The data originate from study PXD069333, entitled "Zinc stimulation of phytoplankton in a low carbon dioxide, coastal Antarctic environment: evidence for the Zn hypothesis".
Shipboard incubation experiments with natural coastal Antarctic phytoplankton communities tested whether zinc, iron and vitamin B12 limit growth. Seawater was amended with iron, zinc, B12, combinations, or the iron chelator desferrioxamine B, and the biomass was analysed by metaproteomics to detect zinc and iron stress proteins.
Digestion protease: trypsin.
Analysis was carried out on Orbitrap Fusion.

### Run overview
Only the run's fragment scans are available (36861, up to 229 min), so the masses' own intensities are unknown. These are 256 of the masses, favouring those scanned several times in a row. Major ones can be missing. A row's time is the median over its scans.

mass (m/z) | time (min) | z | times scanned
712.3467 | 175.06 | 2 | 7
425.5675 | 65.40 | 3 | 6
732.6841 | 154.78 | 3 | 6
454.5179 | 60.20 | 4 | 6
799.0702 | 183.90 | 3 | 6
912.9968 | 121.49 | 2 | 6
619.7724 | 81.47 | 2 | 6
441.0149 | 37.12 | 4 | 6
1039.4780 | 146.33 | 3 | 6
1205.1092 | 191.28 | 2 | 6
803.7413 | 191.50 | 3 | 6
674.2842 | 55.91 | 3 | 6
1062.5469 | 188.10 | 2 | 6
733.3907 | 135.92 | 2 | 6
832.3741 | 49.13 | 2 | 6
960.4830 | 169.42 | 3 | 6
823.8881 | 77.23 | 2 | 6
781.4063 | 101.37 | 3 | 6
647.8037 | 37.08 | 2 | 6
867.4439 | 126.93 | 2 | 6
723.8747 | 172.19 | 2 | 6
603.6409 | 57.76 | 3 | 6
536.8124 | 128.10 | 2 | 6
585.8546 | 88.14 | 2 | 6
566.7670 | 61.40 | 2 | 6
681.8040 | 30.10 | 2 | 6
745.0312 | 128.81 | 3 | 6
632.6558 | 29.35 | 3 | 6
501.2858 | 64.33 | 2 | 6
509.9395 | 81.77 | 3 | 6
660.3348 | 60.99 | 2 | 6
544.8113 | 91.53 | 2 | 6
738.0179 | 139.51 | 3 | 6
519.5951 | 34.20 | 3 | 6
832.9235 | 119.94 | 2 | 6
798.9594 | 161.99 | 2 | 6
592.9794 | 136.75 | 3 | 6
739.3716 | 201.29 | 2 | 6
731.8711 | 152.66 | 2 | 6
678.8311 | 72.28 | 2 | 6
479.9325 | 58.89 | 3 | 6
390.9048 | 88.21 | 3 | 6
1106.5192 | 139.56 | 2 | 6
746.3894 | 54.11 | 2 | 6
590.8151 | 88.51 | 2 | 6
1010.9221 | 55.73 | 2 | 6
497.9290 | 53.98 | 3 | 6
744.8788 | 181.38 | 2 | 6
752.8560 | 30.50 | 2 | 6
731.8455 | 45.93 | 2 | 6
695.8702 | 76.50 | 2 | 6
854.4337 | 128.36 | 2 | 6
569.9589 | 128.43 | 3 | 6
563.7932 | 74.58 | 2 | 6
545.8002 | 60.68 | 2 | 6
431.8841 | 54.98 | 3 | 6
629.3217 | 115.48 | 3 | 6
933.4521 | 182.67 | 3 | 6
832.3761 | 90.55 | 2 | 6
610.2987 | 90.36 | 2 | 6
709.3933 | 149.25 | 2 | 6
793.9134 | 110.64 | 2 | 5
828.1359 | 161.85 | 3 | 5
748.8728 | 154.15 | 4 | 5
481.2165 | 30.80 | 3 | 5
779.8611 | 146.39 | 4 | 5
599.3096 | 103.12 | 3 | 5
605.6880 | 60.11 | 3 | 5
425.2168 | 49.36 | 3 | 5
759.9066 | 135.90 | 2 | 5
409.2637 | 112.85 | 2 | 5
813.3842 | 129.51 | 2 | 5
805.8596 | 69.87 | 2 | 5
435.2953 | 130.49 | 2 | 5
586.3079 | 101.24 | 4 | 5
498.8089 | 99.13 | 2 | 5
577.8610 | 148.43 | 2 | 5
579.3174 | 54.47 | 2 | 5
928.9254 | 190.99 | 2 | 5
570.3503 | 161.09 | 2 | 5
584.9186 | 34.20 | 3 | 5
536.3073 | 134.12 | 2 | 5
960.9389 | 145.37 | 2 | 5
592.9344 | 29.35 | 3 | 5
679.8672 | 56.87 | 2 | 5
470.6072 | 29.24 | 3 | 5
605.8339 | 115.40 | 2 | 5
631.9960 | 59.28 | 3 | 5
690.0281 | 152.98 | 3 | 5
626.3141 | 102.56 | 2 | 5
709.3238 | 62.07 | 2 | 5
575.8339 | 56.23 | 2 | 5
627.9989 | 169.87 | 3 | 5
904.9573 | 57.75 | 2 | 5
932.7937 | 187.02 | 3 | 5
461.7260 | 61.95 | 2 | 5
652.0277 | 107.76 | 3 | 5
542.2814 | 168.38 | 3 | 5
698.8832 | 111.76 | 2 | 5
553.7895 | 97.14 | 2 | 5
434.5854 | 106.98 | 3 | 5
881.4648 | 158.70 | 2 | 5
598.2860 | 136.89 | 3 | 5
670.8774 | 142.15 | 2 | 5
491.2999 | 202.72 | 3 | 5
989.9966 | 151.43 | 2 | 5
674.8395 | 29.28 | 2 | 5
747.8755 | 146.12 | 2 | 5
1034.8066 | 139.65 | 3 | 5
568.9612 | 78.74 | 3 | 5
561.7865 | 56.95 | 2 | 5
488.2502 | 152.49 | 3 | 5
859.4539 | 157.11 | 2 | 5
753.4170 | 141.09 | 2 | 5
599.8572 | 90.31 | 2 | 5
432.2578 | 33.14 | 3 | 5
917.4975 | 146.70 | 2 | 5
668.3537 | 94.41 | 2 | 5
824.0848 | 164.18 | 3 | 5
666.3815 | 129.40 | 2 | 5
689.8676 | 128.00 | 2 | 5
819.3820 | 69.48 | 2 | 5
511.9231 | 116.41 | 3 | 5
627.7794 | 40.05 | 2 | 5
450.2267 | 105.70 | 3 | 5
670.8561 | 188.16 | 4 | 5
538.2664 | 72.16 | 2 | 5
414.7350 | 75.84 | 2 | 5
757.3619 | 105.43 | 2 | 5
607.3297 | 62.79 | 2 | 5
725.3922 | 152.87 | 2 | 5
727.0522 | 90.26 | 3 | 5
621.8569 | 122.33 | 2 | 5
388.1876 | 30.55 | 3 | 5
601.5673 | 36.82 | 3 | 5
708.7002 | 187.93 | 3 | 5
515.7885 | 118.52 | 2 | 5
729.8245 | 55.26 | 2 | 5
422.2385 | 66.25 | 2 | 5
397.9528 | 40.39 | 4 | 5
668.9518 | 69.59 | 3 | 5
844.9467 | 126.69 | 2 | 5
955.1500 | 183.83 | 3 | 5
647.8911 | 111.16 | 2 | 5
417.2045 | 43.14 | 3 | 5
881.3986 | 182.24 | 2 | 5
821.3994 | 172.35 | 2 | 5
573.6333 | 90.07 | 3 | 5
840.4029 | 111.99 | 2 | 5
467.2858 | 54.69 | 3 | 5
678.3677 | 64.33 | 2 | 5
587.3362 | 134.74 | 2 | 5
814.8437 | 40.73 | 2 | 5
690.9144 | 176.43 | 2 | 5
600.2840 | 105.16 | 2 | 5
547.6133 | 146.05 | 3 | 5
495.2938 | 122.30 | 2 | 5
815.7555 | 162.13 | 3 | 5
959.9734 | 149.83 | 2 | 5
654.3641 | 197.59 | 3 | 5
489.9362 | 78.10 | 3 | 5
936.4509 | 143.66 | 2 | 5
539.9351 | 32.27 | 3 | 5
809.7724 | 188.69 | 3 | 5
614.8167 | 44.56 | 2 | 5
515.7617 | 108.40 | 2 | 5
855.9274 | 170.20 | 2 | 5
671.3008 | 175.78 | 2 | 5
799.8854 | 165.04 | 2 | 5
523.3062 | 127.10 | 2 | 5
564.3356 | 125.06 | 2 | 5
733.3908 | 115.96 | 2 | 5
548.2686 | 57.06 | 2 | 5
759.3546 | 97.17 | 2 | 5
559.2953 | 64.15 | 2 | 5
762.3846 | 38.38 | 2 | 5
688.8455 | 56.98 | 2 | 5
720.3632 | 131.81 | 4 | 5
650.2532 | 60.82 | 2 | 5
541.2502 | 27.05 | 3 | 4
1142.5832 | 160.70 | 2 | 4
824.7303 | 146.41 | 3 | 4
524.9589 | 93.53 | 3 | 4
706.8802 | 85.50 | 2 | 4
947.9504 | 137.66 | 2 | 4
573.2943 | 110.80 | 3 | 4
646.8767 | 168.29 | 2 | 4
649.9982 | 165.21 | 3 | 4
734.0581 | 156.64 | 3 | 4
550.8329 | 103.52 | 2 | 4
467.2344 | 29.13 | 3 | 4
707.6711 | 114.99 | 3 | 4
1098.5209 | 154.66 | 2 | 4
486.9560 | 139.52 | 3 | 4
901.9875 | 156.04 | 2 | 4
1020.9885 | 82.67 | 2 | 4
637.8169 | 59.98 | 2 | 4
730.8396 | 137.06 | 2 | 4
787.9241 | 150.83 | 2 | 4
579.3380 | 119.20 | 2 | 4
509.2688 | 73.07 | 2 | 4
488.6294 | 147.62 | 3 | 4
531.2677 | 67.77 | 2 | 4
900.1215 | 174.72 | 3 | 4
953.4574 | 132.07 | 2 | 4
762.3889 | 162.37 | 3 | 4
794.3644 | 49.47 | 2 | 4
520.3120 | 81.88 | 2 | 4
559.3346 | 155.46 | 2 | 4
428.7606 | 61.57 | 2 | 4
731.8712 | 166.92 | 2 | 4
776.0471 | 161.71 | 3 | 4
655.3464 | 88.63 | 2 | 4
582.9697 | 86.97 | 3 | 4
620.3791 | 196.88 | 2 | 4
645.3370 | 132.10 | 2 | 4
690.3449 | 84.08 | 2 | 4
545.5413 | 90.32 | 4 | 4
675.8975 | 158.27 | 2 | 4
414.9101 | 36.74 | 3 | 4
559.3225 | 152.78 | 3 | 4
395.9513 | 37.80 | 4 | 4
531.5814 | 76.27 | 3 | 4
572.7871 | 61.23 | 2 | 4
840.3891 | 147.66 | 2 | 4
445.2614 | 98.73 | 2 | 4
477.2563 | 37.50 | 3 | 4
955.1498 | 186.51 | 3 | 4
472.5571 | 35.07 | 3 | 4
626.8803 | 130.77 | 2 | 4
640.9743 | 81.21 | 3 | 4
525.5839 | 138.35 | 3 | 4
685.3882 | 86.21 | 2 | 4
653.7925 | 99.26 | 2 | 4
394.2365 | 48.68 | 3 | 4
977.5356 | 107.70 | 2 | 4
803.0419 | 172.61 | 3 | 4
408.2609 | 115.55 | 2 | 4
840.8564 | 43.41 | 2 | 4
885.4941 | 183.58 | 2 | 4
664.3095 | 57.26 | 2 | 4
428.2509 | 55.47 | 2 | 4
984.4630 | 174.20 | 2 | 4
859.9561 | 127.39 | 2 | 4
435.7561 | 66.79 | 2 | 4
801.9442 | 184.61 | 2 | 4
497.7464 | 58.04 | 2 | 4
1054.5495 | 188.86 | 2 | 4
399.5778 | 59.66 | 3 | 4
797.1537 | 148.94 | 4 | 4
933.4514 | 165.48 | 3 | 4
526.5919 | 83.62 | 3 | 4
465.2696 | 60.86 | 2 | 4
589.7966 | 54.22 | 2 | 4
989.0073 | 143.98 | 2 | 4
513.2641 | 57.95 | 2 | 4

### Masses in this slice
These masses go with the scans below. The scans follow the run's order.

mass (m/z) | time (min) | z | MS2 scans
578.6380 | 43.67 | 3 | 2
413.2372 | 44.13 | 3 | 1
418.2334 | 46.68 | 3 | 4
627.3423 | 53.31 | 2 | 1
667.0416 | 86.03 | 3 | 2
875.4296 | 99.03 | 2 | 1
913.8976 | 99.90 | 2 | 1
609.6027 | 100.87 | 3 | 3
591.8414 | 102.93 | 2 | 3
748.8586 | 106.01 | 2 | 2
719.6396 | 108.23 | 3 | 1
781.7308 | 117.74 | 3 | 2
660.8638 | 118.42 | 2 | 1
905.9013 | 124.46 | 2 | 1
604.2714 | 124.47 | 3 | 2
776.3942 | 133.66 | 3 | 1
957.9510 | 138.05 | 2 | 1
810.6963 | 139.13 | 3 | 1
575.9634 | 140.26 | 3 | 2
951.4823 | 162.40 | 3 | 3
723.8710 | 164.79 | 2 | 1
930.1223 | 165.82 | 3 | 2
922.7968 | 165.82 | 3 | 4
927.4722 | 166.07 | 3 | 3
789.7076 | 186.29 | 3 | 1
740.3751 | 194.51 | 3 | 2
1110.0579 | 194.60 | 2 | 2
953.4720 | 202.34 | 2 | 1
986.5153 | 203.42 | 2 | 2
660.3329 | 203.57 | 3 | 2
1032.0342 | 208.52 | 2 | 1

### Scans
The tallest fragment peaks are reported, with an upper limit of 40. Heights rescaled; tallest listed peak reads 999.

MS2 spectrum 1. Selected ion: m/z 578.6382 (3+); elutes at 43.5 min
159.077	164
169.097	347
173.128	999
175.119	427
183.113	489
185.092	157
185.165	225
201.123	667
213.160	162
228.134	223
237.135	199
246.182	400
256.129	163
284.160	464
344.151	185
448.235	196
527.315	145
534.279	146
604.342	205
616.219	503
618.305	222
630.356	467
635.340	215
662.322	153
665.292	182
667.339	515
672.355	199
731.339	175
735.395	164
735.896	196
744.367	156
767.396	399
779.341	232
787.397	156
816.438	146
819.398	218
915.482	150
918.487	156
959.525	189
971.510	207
Possible identities: {"VTTVVAKSD[Methyl]M[Oxidation]PAEEVK": "speculative", "VTTVVAK[Methyl]SDM[Oxidation]PAEEVK": "speculative"}
Localization is not certain.
Explained peaks (best match):
173.128 a(2)
183.113 b(2)-18
201.123 b(2)
246.182 y(2)
284.160 b(3)-18
635.340 y(12)-64^2+
667.339 y(12)^2+
672.355 y(6)
735.395 y(14)-64^2+
735.896 y(14)-64^2+ isotope
767.396 y(14)^2+
819.398 y(7)

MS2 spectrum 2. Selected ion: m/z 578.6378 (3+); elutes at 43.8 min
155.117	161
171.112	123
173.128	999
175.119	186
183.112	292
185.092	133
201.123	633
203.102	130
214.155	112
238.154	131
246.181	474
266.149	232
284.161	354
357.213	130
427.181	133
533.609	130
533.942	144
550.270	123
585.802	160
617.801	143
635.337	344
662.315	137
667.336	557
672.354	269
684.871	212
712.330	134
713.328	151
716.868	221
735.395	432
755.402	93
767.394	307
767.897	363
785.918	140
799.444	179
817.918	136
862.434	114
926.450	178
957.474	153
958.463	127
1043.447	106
Possible identities: {"VTTVVAKSD[Methyl]M[Oxidation]PAEEVK": "speculative", "VTTVVAK[Methyl]SDM[Oxidation]PAEEVK": "speculative"}
Localization is not certain.
Explained peaks (best match):
171.112 internal VA
173.128 a(2)
183.112 b(2)-18
185.092 internal TT-18
201.123 b(2)
203.102 internal TT
246.181 y(2)
284.161 b(3)-18
357.213 y(3)-18
427.181 internal PAEE
585.802 y(11)-64^2+
617.801 y(11)^2+
635.337 y(12)-64^2+
667.336 y(12)^2+
672.354 y(6)
684.871 y(13)-64^2+
716.868 y(13)^2+
735.395 y(14)-64^2+
767.394 y(14)^2+
767.897 y(14)^2+ isotope
785.918 y(15)-64^2+
817.918 y(15)^2+

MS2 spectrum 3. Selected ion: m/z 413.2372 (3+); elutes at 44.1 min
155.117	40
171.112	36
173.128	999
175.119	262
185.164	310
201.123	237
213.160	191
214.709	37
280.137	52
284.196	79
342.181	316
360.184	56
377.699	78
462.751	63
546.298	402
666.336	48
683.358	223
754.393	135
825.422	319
Possible identities: {"TVLVAAHGNSIR": "firm"}
Explained peaks:
171.112 internal VA
173.128 a(2)
175.119 y(1)
185.164 internal VL-28
201.123 b(2)
213.160 internal VL
280.137 internal AAH
284.196 internal LVA
342.181 y(6)^2+
377.699 y(7)^2+
462.751 y(9)^2+
546.298 y(5)
666.336 y(6)-17
683.358 y(6)
754.393 y(7)
825.422 y(8)

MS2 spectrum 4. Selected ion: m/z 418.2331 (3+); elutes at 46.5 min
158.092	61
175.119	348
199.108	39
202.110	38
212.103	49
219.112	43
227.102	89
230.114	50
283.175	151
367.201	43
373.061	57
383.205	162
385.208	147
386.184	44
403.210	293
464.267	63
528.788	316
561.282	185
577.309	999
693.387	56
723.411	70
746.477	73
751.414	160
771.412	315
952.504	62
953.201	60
Possible identities: {"VPERPISAPMR": "firm"}
Explained peaks:
158.092 y(1)-17
175.119 y(1)
199.108 internal PE-28
202.110 y(3)^2+
227.102 internal PE
383.205 internal PER
385.208 y(10)^3+
386.184 y(3)-17
403.210 y(3)
464.267 y(8)^2+
528.788 y(9)^2+
561.282 y(5)
577.309 y(10)^2+
771.412 y(7)

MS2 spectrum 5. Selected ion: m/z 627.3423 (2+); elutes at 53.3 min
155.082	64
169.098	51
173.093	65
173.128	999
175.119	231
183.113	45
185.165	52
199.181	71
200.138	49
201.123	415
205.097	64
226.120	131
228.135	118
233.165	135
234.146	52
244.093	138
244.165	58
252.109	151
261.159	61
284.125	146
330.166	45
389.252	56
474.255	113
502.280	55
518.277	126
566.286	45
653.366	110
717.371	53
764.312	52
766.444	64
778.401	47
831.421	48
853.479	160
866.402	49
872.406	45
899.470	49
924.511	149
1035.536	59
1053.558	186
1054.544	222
Possible identities: {"SIEASLTYNKK": "firm"}
Explained peaks:
173.128 a(2)
183.113 b(2)-18
201.123 b(2)
330.166 b(3)
389.252 y(3)
518.277 y(9)-18^2+
653.366 y(5)
766.444 y(6)
853.479 y(7)
924.511 y(8)
1035.536 y(9)-18
1053.558 y(9)

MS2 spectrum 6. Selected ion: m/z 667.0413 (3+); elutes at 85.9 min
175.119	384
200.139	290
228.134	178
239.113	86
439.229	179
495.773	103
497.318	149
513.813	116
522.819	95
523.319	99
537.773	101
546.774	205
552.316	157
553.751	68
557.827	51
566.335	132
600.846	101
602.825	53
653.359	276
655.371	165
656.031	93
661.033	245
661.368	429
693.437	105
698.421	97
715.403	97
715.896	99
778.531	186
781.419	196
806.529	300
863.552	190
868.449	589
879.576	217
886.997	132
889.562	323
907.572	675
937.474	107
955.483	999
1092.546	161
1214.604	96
Possible identities: {"NLIRPVLTHSSQTIYTR": "firm"}
Explained peaks:
175.119 y(1)
200.139 a(2)
228.134 b(2)
239.113 internal TH
439.229 y(3)
497.318 b(4)
513.813 b(9)-18^2+
522.819 b(9)^2+
523.319 b(9)^2+ isotope
537.773 y(9)-18^2+
546.774 y(9)^2+
552.316 y(4)
557.827 b(10)-17^2+
566.335 b(10)^2+
600.846 b(11)-18^2+
653.359 y(5)
661.033 precursor-18^3+
661.368 precursor-17^3+
693.437 b(6)
715.403 b(13)-18^2+
715.896 b(13)-17^2+
778.531 a(7)
781.419 y(6)
806.529 b(7)
868.449 y(7)
879.576 a(8)
889.562 b(8)-18
907.572 b(8)
937.474 y(8)-18
955.483 y(8)
1092.546 y(9)

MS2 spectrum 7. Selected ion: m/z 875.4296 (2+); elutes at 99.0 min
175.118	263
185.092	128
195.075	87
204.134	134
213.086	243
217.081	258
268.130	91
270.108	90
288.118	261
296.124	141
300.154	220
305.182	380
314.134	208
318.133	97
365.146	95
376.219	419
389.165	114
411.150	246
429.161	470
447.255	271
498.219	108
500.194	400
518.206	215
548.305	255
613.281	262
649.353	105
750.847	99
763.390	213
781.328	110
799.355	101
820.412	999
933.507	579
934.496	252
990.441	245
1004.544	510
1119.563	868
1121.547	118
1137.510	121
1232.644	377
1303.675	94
Possible identities: {"ETTDALDALGNTTAATGK": "firm"}
Explained peaks:
204.134 y(2)
213.086 b(2)-18
217.081 internal TD
270.108 internal TDA-18
288.118 internal TDA
300.154 internal DAL
305.182 y(3)
314.134 b(3)-18
376.219 y(4)
389.165 internal TTDA
429.161 b(4)-18
447.255 y(5)
500.194 b(5)-18
518.206 b(5)
548.305 y(6)
613.281 b(6)-18
649.353 y(7)
763.390 y(8)
799.355 b(8)-18
820.412 y(9)
933.507 y(10)
1004.544 y(11)
1119.563 y(12)
1232.644 y(13)
1303.675 y(14)

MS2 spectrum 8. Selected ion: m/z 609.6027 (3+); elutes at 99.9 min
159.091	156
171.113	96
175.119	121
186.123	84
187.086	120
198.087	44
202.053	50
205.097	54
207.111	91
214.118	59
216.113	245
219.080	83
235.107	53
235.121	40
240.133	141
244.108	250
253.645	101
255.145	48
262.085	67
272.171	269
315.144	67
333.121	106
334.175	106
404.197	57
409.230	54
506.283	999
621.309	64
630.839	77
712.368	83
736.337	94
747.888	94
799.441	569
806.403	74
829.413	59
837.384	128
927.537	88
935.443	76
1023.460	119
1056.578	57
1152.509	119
Possible identities: {"GWAM[Oxidation]NVEWTDDPHPR": "firm"}
Explained peaks:
159.091 Imm-W
175.119 y(1)
186.123 internal NV-28
214.118 internal NV
216.113 a(2)
219.080 internal AM[Oxidation]
244.108 b(2)
253.645 y(4)^2+
255.145 y(2)-17
262.085 internal M[Oxidation]N
272.171 y(2)
315.144 b(3)
333.121 internal AM[Oxidation]N
409.230 y(3)
506.283 y(4)
621.309 y(5)
736.337 y(6)
837.384 y(7)
1023.460 y(8)
1152.509 y(9)
Further peaks fit a co-eluting peptide: GIYAYGFEKPSAIQQR, 3+, precursor 609.99. Ions: b(2) 171.113, b(3) 334.175, y(7) 799.441, y(8) 927.537, y(9) 1056.578

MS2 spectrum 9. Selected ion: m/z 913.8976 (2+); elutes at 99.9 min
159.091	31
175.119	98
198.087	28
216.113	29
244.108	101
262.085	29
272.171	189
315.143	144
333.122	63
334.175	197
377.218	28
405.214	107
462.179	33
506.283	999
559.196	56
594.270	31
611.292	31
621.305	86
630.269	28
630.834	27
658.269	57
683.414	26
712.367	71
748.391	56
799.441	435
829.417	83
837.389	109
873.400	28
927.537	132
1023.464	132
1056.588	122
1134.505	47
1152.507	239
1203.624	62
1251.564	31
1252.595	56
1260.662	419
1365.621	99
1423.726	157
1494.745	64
Same neutral mass as scan 8, at another charge and at about the same time. Recurring here: that scan's b(3), y(1), y(2), y(4), y(5), y(7), y(8) and y(9).
Possible identities: {"GWAM[Oxidation]NVEWTDDPHPR": "firm"}
Explained peaks:
159.091 Imm-W
175.119 y(1)
216.113 a(2)
244.108 b(2)
262.085 internal M[Oxidation]N
272.171 y(2)
315.143 b(3)
333.122 internal AM[Oxidation]N
462.179 b(4)
506.283 y(4)
559.196 b(5)-17
611.292 b(6)-64
621.305 y(5)
658.269 b(6)-17
837.389 y(7)
1023.464 y(8)
1134.505 y(9)-18
1152.507 y(9)
1251.564 y(10)
1365.621 y(11)
Further peaks fit a co-eluting peptide: GIYAYGFEKPSAIQQR, 2+, precursor 914.47. Ions: b(3) 334.175, b(4) 405.214, y(7) 799.441, y(8) 927.537, y(11) 1260.662, y(12) 1423.726

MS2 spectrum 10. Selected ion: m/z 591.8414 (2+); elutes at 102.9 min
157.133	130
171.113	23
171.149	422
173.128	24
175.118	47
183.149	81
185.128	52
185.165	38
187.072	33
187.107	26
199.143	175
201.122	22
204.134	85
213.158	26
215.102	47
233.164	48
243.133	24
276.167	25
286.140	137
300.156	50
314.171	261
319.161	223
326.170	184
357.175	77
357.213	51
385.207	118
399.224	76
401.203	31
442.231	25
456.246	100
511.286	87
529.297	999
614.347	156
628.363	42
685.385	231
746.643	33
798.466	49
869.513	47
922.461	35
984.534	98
Possible identities: {"VIDGLGVPIDGK": "fair"}
Explained peaks:
171.113 internal GL
185.165 a(2)
187.107 y(2)-17
204.134 y(2)
213.158 b(2)
286.140 internal IDG
319.161 y(3)
326.170 internal PID
357.213 a(4)
385.207 b(4)
399.224 internal IDGL
511.286 y(5)-18
529.297 y(5)
628.363 y(6)
685.385 y(7)
798.466 y(8)

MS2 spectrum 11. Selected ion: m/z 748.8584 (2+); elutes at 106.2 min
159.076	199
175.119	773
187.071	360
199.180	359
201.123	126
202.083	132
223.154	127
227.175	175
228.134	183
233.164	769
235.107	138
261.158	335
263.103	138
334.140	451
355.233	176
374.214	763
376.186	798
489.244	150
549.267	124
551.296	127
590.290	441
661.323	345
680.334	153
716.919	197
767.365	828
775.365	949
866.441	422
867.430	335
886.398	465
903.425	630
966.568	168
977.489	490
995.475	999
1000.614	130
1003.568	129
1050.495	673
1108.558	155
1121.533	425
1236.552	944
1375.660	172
Possible identities: {"IFDAFQNATDAQR": "firm"}
Explained peaks:
159.076 internal DA-28
175.119 y(1)
187.071 internal DA
233.164 a(2)
235.107 internal FD-28
261.158 b(2)
263.103 internal FD
334.140 internal FDA
374.214 y(3)
376.186 b(3)
489.244 y(4)
590.290 y(5)
661.323 y(6)
775.365 y(7)
886.398 y(8)-17
903.425 y(8)
1050.495 y(9)
1121.533 y(10)
1236.552 y(11)

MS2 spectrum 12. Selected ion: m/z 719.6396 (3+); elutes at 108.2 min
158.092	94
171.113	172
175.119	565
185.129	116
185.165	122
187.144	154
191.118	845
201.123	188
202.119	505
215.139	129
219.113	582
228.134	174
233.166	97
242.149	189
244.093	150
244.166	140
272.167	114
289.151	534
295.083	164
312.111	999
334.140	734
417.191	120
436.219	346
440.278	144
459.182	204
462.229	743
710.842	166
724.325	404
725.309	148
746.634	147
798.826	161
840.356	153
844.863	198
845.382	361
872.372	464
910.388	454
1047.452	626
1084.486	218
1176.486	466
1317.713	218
Possible identities: {"FADAGVM[Oxidation]C[Carbamidomethyl]IEHADFDGTER": "firm"}
Explained peaks:
158.092 y(1)-17
175.119 y(1)
191.118 a(2)
219.113 b(2)
228.134 internal AGV
244.093 internal DAG
334.140 b(3)
462.229 y(4)
724.325 y(6)
725.309 y(12)^2+
798.826 y(13)^2+
910.388 y(8)
1047.452 y(9)
1176.486 y(10)

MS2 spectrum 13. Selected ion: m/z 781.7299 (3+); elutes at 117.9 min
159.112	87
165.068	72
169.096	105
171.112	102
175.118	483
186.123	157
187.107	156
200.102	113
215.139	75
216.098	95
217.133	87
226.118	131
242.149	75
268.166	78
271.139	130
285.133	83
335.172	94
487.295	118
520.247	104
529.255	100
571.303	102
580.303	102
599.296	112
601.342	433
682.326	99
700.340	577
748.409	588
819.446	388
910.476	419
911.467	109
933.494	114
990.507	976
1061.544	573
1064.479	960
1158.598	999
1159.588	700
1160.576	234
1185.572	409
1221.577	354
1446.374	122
Possible identities: {"VSGAFHTPLM[Oxidation]QPAGNAFNAQLR": "firm"}
Explained peaks:
159.112 a(2)
169.096 b(2)-18
175.118 y(1)
187.107 b(2)
200.102 internal AQ
216.098 internal SGA
226.118 b(3)-18
242.149 internal QL
285.133 internal FH
487.295 y(4)
520.247 b(10)-18^2+
529.255 b(10)^2+
599.296 b(6)
601.342 y(5)
682.326 b(7)-18
700.340 b(7)
748.409 y(6)
819.446 y(7)
910.476 b(9)
933.494 y(8)
990.507 y(9)
1061.544 y(10)
1158.598 y(11)
1185.572 b(11)

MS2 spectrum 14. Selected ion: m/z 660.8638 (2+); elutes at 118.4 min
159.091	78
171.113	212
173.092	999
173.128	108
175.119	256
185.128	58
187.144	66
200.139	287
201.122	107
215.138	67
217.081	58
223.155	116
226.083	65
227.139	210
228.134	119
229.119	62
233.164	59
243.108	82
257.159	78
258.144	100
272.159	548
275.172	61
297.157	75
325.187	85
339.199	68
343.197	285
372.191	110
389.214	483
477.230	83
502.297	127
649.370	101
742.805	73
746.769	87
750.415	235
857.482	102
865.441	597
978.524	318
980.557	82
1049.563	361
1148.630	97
Possible identities: {"TAVAIDTFINQK": "fair"}
Explained peaks:
171.113 internal AV
173.092 b(2)
185.128 internal AI
200.139 internal IN-28
201.122 internal ID-28
217.081 internal DT
228.134 internal IN
229.119 internal ID
243.108 internal NQ
257.159 y(2)-18
258.144 y(2)-17
272.159 b(3)
275.172 y(2)
325.187 b(4)-18
343.197 b(4)
372.191 y(3)-17
389.214 y(3)
477.230 internal IDTF
502.297 y(4)
649.370 y(5)
750.415 y(6)
865.441 y(7)
978.524 y(8)
1049.563 y(9)
1148.630 y(10)

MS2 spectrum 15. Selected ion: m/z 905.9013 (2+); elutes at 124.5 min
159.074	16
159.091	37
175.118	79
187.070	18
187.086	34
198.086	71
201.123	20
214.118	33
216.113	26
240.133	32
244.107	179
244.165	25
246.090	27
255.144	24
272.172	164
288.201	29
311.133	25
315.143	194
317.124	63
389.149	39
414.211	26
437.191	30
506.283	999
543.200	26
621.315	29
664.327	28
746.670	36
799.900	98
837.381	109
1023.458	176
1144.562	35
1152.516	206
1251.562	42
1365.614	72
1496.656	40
Against scan 9, the neutral mass is about 15.99 Da lighter. Recurring here: scan 9's y(2), y(4), y(5), y(7), y(8), y(9), y(10) and y(11).
Possible identities: {"GWAMNVEWTDDPHPR": "firm"}
Explained peaks:
159.091 Imm-W
175.118 y(1)
214.118 internal NV
216.113 a(2)
244.107 b(2)
246.090 internal MN
255.144 y(2)-17
272.172 y(2)
315.143 b(3)
317.124 internal AMN
506.283 y(4)
543.200 b(5)-17
621.315 y(5)
837.381 y(7)
1023.458 y(8)
1152.516 y(9)
1251.562 y(10)
1365.614 y(11)
1496.656 y(12)

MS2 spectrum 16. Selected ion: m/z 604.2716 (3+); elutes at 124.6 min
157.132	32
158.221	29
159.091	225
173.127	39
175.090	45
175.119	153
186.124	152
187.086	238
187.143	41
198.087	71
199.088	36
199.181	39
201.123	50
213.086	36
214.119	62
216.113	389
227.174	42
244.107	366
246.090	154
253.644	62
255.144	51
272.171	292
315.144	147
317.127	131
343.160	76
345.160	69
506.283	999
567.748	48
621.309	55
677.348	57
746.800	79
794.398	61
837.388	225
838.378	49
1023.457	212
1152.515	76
The same neutral mass as scan 15, at another charge and at about the same time. Recurring here: that scan's b(2), b(3), y(1), y(2), y(4), y(5), y(7) and y(8).
Possible identities: {"GWAMNVEWTDDPHPR": "firm"}
Explained peaks:
159.091 Imm-W
175.119 y(1)
186.124 internal NV-28
213.086 internal DP
214.119 internal NV
216.113 a(2)
244.107 b(2)
246.090 internal MN
253.644 y(4)^2+
255.144 y(2)-17
272.171 y(2)
315.144 b(3)
317.127 internal AMN
343.160 internal NVE
345.160 internal MNV
506.283 y(4)
567.748 y(9)-18^2+
621.309 y(5)
837.388 y(7)
1023.457 y(8)

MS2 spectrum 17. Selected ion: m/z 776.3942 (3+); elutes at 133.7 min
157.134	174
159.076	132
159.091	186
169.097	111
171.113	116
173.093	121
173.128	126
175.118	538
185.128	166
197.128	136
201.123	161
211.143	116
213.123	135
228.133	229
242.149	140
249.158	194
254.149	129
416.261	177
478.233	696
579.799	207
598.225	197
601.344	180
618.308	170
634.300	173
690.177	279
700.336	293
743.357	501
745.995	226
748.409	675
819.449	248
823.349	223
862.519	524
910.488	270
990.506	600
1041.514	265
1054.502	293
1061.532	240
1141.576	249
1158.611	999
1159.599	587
Compared with scan 13, the neutral mass is about 16.01 Da lighter. Recurring here: that scan's b(9), y(1), y(5), y(6), y(7), y(9), y(10) and y(11).
Possible identities: {"VSGAFHTPLMQPAGNAFNAQLR": "firm"}
Explained peaks:
169.097 b(2)-18
175.118 y(1)
211.143 internal PL
242.149 internal QL
416.261 y(3)
579.799 y(11)^2+
601.344 y(5)
700.336 b(7)
748.409 y(6)
819.449 y(7)
910.488 b(9)
990.506 y(9)
1041.514 b(10)
1061.532 y(10)
1141.576 y(11)-17
1158.611 y(11)

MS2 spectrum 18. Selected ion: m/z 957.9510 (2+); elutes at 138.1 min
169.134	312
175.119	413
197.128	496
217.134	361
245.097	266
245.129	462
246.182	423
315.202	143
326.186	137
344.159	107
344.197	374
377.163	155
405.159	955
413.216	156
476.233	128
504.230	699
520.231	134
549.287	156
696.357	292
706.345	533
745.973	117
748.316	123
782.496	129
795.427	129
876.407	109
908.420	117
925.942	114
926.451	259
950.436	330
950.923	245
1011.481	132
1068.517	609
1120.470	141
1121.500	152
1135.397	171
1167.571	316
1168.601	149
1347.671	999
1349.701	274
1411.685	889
Possible identities: {"VPFC[Carbamidomethyl]PM[Oxidation]VGSEVFSSEVK": "firm"}
Explained peaks:
169.134 a(2)
197.128 b(2)
217.134 internal PF-28
245.097 internal PM[Oxidation]
245.129 internal PF
246.182 y(2)
326.186 b(3)-18
344.197 b(3)
405.159 internal PFC[Carbamidomethyl]
476.233 a(4)
504.230 b(4)
549.287 y(5)
696.357 y(6)
706.345 y(13)^2+
748.316 b(6)
795.427 y(7)
908.420 y(16)^2+
1068.517 y(10)
1120.470 b(10)
1167.571 y(11)
1347.671 y(13)-64
1411.685 y(13)

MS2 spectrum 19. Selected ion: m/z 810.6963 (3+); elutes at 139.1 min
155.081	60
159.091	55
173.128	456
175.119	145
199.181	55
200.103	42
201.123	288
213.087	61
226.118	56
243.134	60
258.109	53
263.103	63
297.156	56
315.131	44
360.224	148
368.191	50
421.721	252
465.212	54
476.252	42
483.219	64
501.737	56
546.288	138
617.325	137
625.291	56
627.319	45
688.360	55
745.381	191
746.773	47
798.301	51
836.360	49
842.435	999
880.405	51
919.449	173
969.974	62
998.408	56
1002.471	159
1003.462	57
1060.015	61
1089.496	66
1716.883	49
Possible identities: {"TVFDAADDYLETSC[Carbamidomethyl]PGAAADAAAK": "good"}
Explained peaks:
155.081 internal PG
173.128 a(2)
200.103 internal GAA
201.123 b(2)
226.118 internal PGA
243.134 internal LE
258.109 internal DAA
263.103 internal FD
297.156 internal PGAA
360.224 y(4)
368.191 internal PGAAA
421.721 y(10)^2+
483.219 internal PGAAAD
501.737 y(11)^2+
546.288 y(6)
617.325 y(7)
688.360 y(8)
745.381 y(9)
842.435 y(10)
998.408 b(9)
1002.471 y(11)
1089.496 y(12)

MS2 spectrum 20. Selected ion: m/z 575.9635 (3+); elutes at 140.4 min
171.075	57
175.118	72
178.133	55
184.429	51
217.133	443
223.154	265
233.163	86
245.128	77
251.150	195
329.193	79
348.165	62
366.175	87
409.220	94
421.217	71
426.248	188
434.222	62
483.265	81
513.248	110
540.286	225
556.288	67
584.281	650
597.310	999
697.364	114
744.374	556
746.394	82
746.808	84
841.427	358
Possible identities: {"HIDFALTSPFGGGPPGR": "fair"}
Explained peaks:
175.118 y(1)
217.133 internal PF-28
223.154 a(2)
245.128 internal PF
251.150 b(2)
329.193 y(3)
348.165 b(3)-18
366.175 b(3)
409.220 y(4)-17
421.217 y(9)^2+
426.248 y(4)
434.222 b(8)-18^2+
483.265 y(5)
513.248 b(4)
540.286 y(6)
556.288 a(5)
584.281 b(5)
597.310 y(7)
697.364 b(6)
744.374 y(8)
841.427 y(9)

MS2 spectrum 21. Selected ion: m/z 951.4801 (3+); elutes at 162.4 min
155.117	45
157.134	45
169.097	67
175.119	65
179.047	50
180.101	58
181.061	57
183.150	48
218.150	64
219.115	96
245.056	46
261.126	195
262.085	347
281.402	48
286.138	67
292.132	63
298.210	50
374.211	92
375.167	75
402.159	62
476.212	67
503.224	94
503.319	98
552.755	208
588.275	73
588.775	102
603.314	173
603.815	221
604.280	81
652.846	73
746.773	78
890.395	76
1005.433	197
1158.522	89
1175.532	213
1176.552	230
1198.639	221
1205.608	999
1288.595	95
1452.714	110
Possible identities: {"NM[Oxidation]ITGASQADVALIM[Oxidation]VPADGNFTTAIAK": "good"}
Explained peaks:
169.097 internal PA
218.150 y(2)
245.056 b(2)-17
261.126 internal M[Oxidation]I
262.085 b(2)
286.138 internal ADV
298.210 internal ALI
374.211 internal LIM[Oxidation]
375.167 b(3)
402.159 internal SQAD
476.212 b(4)
503.319 y(5)
603.314 y(12)^2+
603.815 y(12)^2+ isotope
604.280 b(6)
652.846 y(13)^2+
890.395 b(9)
1005.433 b(10)
1158.522 b(12)-17
1175.532 b(12)
1205.608 y(12)
1288.595 b(13)

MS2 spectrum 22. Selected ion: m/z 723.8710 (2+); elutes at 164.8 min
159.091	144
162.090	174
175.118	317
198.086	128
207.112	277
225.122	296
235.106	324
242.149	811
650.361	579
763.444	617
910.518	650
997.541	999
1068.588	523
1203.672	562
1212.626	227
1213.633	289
Possible identities: {"FSGSASFIFSQLR": "firm"}
Explained peaks:
175.118 y(1)
207.112 a(2)
235.106 b(2)
242.149 internal QL
650.361 y(5)
763.444 y(6)
910.518 y(7)
997.541 y(8)
1068.588 y(9)
1212.626 y(11)
1213.633 y(11) isotope

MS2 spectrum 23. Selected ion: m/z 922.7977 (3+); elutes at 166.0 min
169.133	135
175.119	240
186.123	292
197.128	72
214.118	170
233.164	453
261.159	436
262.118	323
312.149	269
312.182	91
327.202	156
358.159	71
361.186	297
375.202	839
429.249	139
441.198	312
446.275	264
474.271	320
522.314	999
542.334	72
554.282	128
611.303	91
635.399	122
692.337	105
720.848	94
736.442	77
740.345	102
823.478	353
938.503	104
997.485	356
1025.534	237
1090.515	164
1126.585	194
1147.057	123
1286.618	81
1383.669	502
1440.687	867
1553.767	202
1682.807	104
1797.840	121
Possible identities: {"IFNVLGEPVDELGPC[Carbamidomethyl]TSDSTLPIHR": "firm"}
Explained peaks:
169.133 internal PV-28
175.119 y(1)
186.123 internal NV-28
197.128 internal PV
214.118 internal NV
233.164 a(2)
261.159 b(2)
262.118 internal FN
327.202 internal NVL
358.159 internal DEL
361.186 internal FNV
375.202 b(3)
441.198 internal EPVD
446.275 a(4)
474.271 b(4)
522.314 y(4)
554.282 internal PVDEL
611.303 internal PVDELG
635.399 y(5)
692.337 y(12)^2+
720.848 y(13)^2+
736.442 y(6)
823.478 y(7)
938.503 y(8)
997.485 y(18)^2+
1025.534 y(9)
1090.515 y(20)^2+
1126.585 y(10)
1147.057 y(21)^2+
1286.618 y(11)
1383.669 y(12)
1440.687 y(13)
1553.767 y(14)
1682.807 y(15)
1797.840 y(16)

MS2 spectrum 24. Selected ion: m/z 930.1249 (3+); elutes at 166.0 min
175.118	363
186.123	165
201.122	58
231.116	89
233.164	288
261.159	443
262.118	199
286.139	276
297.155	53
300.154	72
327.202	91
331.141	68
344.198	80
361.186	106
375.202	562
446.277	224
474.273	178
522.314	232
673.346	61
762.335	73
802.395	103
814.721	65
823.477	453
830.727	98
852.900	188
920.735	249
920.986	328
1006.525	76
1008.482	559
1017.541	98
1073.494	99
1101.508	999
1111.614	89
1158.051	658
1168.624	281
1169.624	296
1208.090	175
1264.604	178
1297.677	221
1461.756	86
Possible identities: {"IFNVLGEPVDELGPC[Carbamidomethyl]TSDSTLPIHR + a sodium ion in place of a proton (+21.982 Da) (site open)": "tentative"}
Explained peaks:
175.118 y(1)
233.164 a(2)
261.159 b(2)
262.118 internal FN
300.154 internal LGE
327.202 internal NVL
361.186 internal FNV
375.202 b(3)
446.277 a(4)
474.273 b(4)
522.314 y(4)
823.477 y(7)
852.900 y(15)^2+
1008.482 y(18)^2+
1101.508 y(20)^2+
1158.051 y(21)^2+
1264.604 y(23)^2+

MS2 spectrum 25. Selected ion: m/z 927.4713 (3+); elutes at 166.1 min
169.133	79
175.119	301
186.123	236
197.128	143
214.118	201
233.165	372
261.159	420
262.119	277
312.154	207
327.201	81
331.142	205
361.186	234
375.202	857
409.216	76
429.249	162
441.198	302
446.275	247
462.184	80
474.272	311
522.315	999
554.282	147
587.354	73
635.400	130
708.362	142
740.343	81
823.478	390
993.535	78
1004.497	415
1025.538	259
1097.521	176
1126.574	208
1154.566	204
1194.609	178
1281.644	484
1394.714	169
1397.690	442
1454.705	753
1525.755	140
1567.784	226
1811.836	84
Against scan 23, the neutral mass is about 14.02 Da heavier. Recurring here: scan 23's b(3), b(4), y(1), y(4), y(5), y(7), y(9) and y(10). Moved by the same mass, divided by the ion's charge: scan 23's y(12) to 1397.690, y(13) to 1454.705, y(14) to 1567.784, y(16) to 1811.836, y(18)^2+ to 1004.497.
Possible identities: {"IFNVLGEPVDELGPC[Propionamide]TSDSTLPIHR": "fair"}
Explained peaks:
169.133 internal PV-28
175.119 y(1)
186.123 internal NV-28
197.128 internal PV
214.118 internal NV
233.165 a(2)
261.159 b(2)
262.119 internal FN
312.154 internal PVD
327.201 internal NVL
361.186 internal FNV
375.202 b(3)
441.198 internal EPVD
446.275 a(4)
474.272 b(4)
522.315 y(4)
554.282 internal PVDEL
587.354 b(5)
635.400 y(5)
823.478 y(7)
1004.497 y(18)^2+
1025.538 y(9)
1097.521 y(20)^2+
1126.574 y(10)
1194.609 y(22)-18^2+
1397.690 y(12)
1454.705 y(13)
1567.784 y(14)
1811.836 y(16)

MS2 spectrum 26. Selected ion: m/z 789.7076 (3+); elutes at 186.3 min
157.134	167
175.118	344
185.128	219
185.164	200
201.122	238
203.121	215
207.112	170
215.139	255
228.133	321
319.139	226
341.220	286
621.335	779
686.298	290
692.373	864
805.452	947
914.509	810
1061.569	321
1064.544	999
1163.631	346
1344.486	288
Possible identities: {"VQDDEVGDGTTSVC[Carbamidomethyl]VLAGEFLR": "good"}
Explained peaks:
157.134 internal LA-28
175.118 y(1)
185.128 internal LA
228.133 b(2)
341.220 internal VLAG
621.335 y(5)
686.298 b(6)
692.373 y(6)
805.452 y(7)
1064.544 y(9)
1163.631 y(10)

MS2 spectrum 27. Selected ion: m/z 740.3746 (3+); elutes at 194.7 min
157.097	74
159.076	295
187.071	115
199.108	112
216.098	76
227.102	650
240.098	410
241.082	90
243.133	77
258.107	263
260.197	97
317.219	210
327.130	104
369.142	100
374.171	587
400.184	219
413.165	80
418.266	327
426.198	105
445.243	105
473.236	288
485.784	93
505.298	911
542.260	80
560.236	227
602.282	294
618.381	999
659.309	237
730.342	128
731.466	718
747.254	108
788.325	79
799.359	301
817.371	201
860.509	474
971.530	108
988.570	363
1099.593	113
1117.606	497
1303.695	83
Possible identities: {"DAPEFVEQSVEQEILSTGIK": "firm"}
Explained peaks:
159.076 a(2)
187.071 b(2)
199.108 internal PE-28
216.098 internal QS
227.102 internal PE
240.098 internal EQ-18
243.133 internal EI
258.107 internal EQ
260.197 y(2)
317.219 y(3)
374.171 internal PEF
413.165 b(4)
418.266 y(4)
473.236 internal PEFV
485.784 y(9)-18^2+
505.298 y(5)
560.236 b(5)
602.282 internal PEFVE
618.381 y(6)
659.309 b(6)
730.342 internal PEFVEQ
731.466 y(7)
860.509 y(8)
971.530 y(9)-17
988.570 y(9)
1099.593 y(10)-18
1117.606 y(10)

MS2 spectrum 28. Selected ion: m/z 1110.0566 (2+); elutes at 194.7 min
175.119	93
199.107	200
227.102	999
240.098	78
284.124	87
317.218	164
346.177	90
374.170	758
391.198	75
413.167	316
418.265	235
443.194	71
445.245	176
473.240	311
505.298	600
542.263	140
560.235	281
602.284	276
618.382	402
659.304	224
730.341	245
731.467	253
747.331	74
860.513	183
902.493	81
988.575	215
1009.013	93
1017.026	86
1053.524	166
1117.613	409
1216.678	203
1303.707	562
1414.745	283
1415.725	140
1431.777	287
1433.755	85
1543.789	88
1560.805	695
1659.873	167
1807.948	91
The same neutral mass as scan 27, at another charge and at about the same time. The peaks in common include scan 27's y(3), y(4), y(5), y(6), y(7), y(8), y(9) and y(10).
Possible identities: {"DAPEFVEQSVEQEILSTGIK": "firm"}
Explained peaks:
199.107 internal PE-28
227.102 internal PE
284.124 b(3)
317.218 y(3)
374.170 internal PEF
413.167 b(4)
418.265 y(4)
473.240 internal PEFV
505.298 y(5)
560.235 b(5)
602.284 internal PEFVE
618.382 y(6)
659.304 b(6)
730.341 internal PEFVEQ
731.467 y(7)
860.513 y(8)
988.575 y(9)
1017.026 y(18)^2+
1117.613 y(10)
1216.678 y(11)
1303.707 y(12)
1414.745 y(13)-17
1431.777 y(13)
1543.789 y(14)-17
1560.805 y(14)
1659.873 y(15)

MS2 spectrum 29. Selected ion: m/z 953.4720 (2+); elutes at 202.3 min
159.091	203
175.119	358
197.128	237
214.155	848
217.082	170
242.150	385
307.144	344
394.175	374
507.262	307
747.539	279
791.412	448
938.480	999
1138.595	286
Possible identities: {"QLYDTFSLFGNILSC[Carbamidomethyl]K": "good"}
Explained peaks:
214.155 a(2)
217.082 internal DT
242.150 b(2)
307.144 y(2)
394.175 y(3)
507.262 y(4)
791.412 y(7)
938.480 y(8)
1138.595 y(10)

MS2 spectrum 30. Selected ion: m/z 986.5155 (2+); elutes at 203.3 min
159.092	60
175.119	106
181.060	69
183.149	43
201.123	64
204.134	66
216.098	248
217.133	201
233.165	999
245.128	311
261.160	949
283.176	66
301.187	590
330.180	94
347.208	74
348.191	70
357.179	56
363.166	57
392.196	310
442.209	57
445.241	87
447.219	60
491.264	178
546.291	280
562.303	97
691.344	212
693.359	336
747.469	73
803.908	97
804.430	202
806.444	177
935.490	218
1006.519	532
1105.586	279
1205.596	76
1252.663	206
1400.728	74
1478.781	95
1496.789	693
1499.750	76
Possible identities: {"FLSQPFFVAEIFTGSPGK": "firm"}
Explained peaks:
201.123 internal LS
204.134 y(2)
216.098 internal SQ
217.133 internal PF-28
233.165 a(2)
245.128 internal PF
261.160 b(2)
283.176 y(3)-18
301.187 y(3)
330.180 b(3)-18
348.191 b(3)
392.196 internal PFF
445.241 y(5)
491.264 internal PFFV
546.291 y(6)
562.303 internal PFFVA
691.344 internal PFFVAE
693.359 y(7)
803.908 y(15)-18^2+
806.444 y(8)
935.490 y(9)
1006.519 y(10)
1105.586 y(11)
1252.663 y(12)
1478.781 y(14)-18
1496.789 y(14)

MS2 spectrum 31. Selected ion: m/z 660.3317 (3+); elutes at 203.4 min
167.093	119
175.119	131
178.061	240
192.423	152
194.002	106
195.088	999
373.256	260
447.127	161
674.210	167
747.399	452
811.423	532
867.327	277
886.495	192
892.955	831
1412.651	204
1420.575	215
Possible identities: {"GHYTEGAELIDAVLDVVR with a sodium ion in place of a proton (+21.982 Da); the site is not settled": "tentative"}
Explained peaks:
167.093 a(2)
175.119 y(1)
195.088 b(2)
373.256 y(3)
811.423 y(15)^2+
867.327 b(8)
886.495 y(8)
892.955 y(16)^2+

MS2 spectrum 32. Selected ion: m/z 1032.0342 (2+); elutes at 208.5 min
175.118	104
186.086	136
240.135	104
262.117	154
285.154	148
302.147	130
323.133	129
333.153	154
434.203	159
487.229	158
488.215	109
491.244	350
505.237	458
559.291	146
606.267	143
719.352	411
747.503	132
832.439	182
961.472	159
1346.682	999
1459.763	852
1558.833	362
Possible identities: {"ATFNAVLGSLQELLDNETK": "firm"}
Explained peaks:
186.086 internal NA
262.117 internal FN
285.154 internal NAV
302.147 b(3)-18
333.153 internal FNA
434.203 b(4)
487.229 b(5)-18
488.215 b(5)-17
491.244 y(4)
505.237 b(5)
606.267 y(5)
719.352 y(6)
832.439 y(7)
961.472 y(8)
1346.682 y(12)
1459.763 y(13)
1558.833 y(14)

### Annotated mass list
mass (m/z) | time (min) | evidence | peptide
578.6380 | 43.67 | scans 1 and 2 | VTTVVAKSD[Methyl]M[Oxidation]PAEEVK (only a guess)
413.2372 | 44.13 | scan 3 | TVLVAAHGNSIR
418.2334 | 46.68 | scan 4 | VPERPISAPMR
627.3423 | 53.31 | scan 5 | SIEASLTYNKK
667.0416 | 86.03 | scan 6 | NLIRPVLTHSSQTIYTR
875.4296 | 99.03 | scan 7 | ETTDALDALGNTTAATGK
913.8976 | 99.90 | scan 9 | GWAM[Oxidation]NVEWTDDPHPR
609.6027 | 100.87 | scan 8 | GWAM[Oxidation]NVEWTDDPHPR
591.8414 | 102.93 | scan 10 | VIDGLGVPIDGK (uncertain)
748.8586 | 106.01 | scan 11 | IFDAFQNATDAQR
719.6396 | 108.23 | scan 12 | FADAGVM[Oxidation]C[Carbamidomethyl]IEHADFDGTER
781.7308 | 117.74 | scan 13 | VSGAFHTPLM[Oxidation]QPAGNAFNAQLR
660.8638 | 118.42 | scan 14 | TAVAIDTFINQK (uncertain)
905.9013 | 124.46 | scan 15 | GWAMNVEWTDDPHPR
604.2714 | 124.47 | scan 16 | GWAMNVEWTDDPHPR
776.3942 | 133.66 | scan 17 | VSGAFHTPLMQPAGNAFNAQLR
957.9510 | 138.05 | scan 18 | VPFC[Carbamidomethyl]PM[Oxidation]VGSEVFSSEVK
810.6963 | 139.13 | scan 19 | TVFDAADDYLETSC[Carbamidomethyl]PGAAADAAAK
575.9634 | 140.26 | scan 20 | HIDFALTSPFGGGPPGR (uncertain)
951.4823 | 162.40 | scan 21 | NM[Oxidation]ITGASQADVALIM[Oxidation]VPADGNFTTAIAK
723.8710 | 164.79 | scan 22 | FSGSASFIFSQLR
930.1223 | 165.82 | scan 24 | IFNVLGEPVDELGPC[Carbamidomethyl]TSDSTLPIHR with a sodium ion in place of a proton (+21.982 Da) (unlocalised) (only a guess)
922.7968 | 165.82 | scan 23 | IFNVLGEPVDELGPC[Carbamidomethyl]TSDSTLPIHR
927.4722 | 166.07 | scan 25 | IFNVLGEPVDELGPC[Propionamide]TSDSTLPIHR (uncertain)
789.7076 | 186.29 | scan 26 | VQDDEVGDGTTSVC[Carbamidomethyl]VLAGEFLR
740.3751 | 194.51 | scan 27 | DAPEFVEQSVEQEILSTGIK
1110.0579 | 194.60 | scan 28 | DAPEFVEQSVEQEILSTGIK
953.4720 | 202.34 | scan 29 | QLYDTFSLFGNILSC[Carbamidomethyl]K
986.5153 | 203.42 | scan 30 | FLSQPFFVAEIFTGSPGK
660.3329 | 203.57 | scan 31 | GHYTEGAELIDAVLDVVR with a sodium ion in place of a proton (+21.982 Da) (unlocalised) (only a guess)
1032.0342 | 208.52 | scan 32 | ATFNAVLGSLQELLDNETK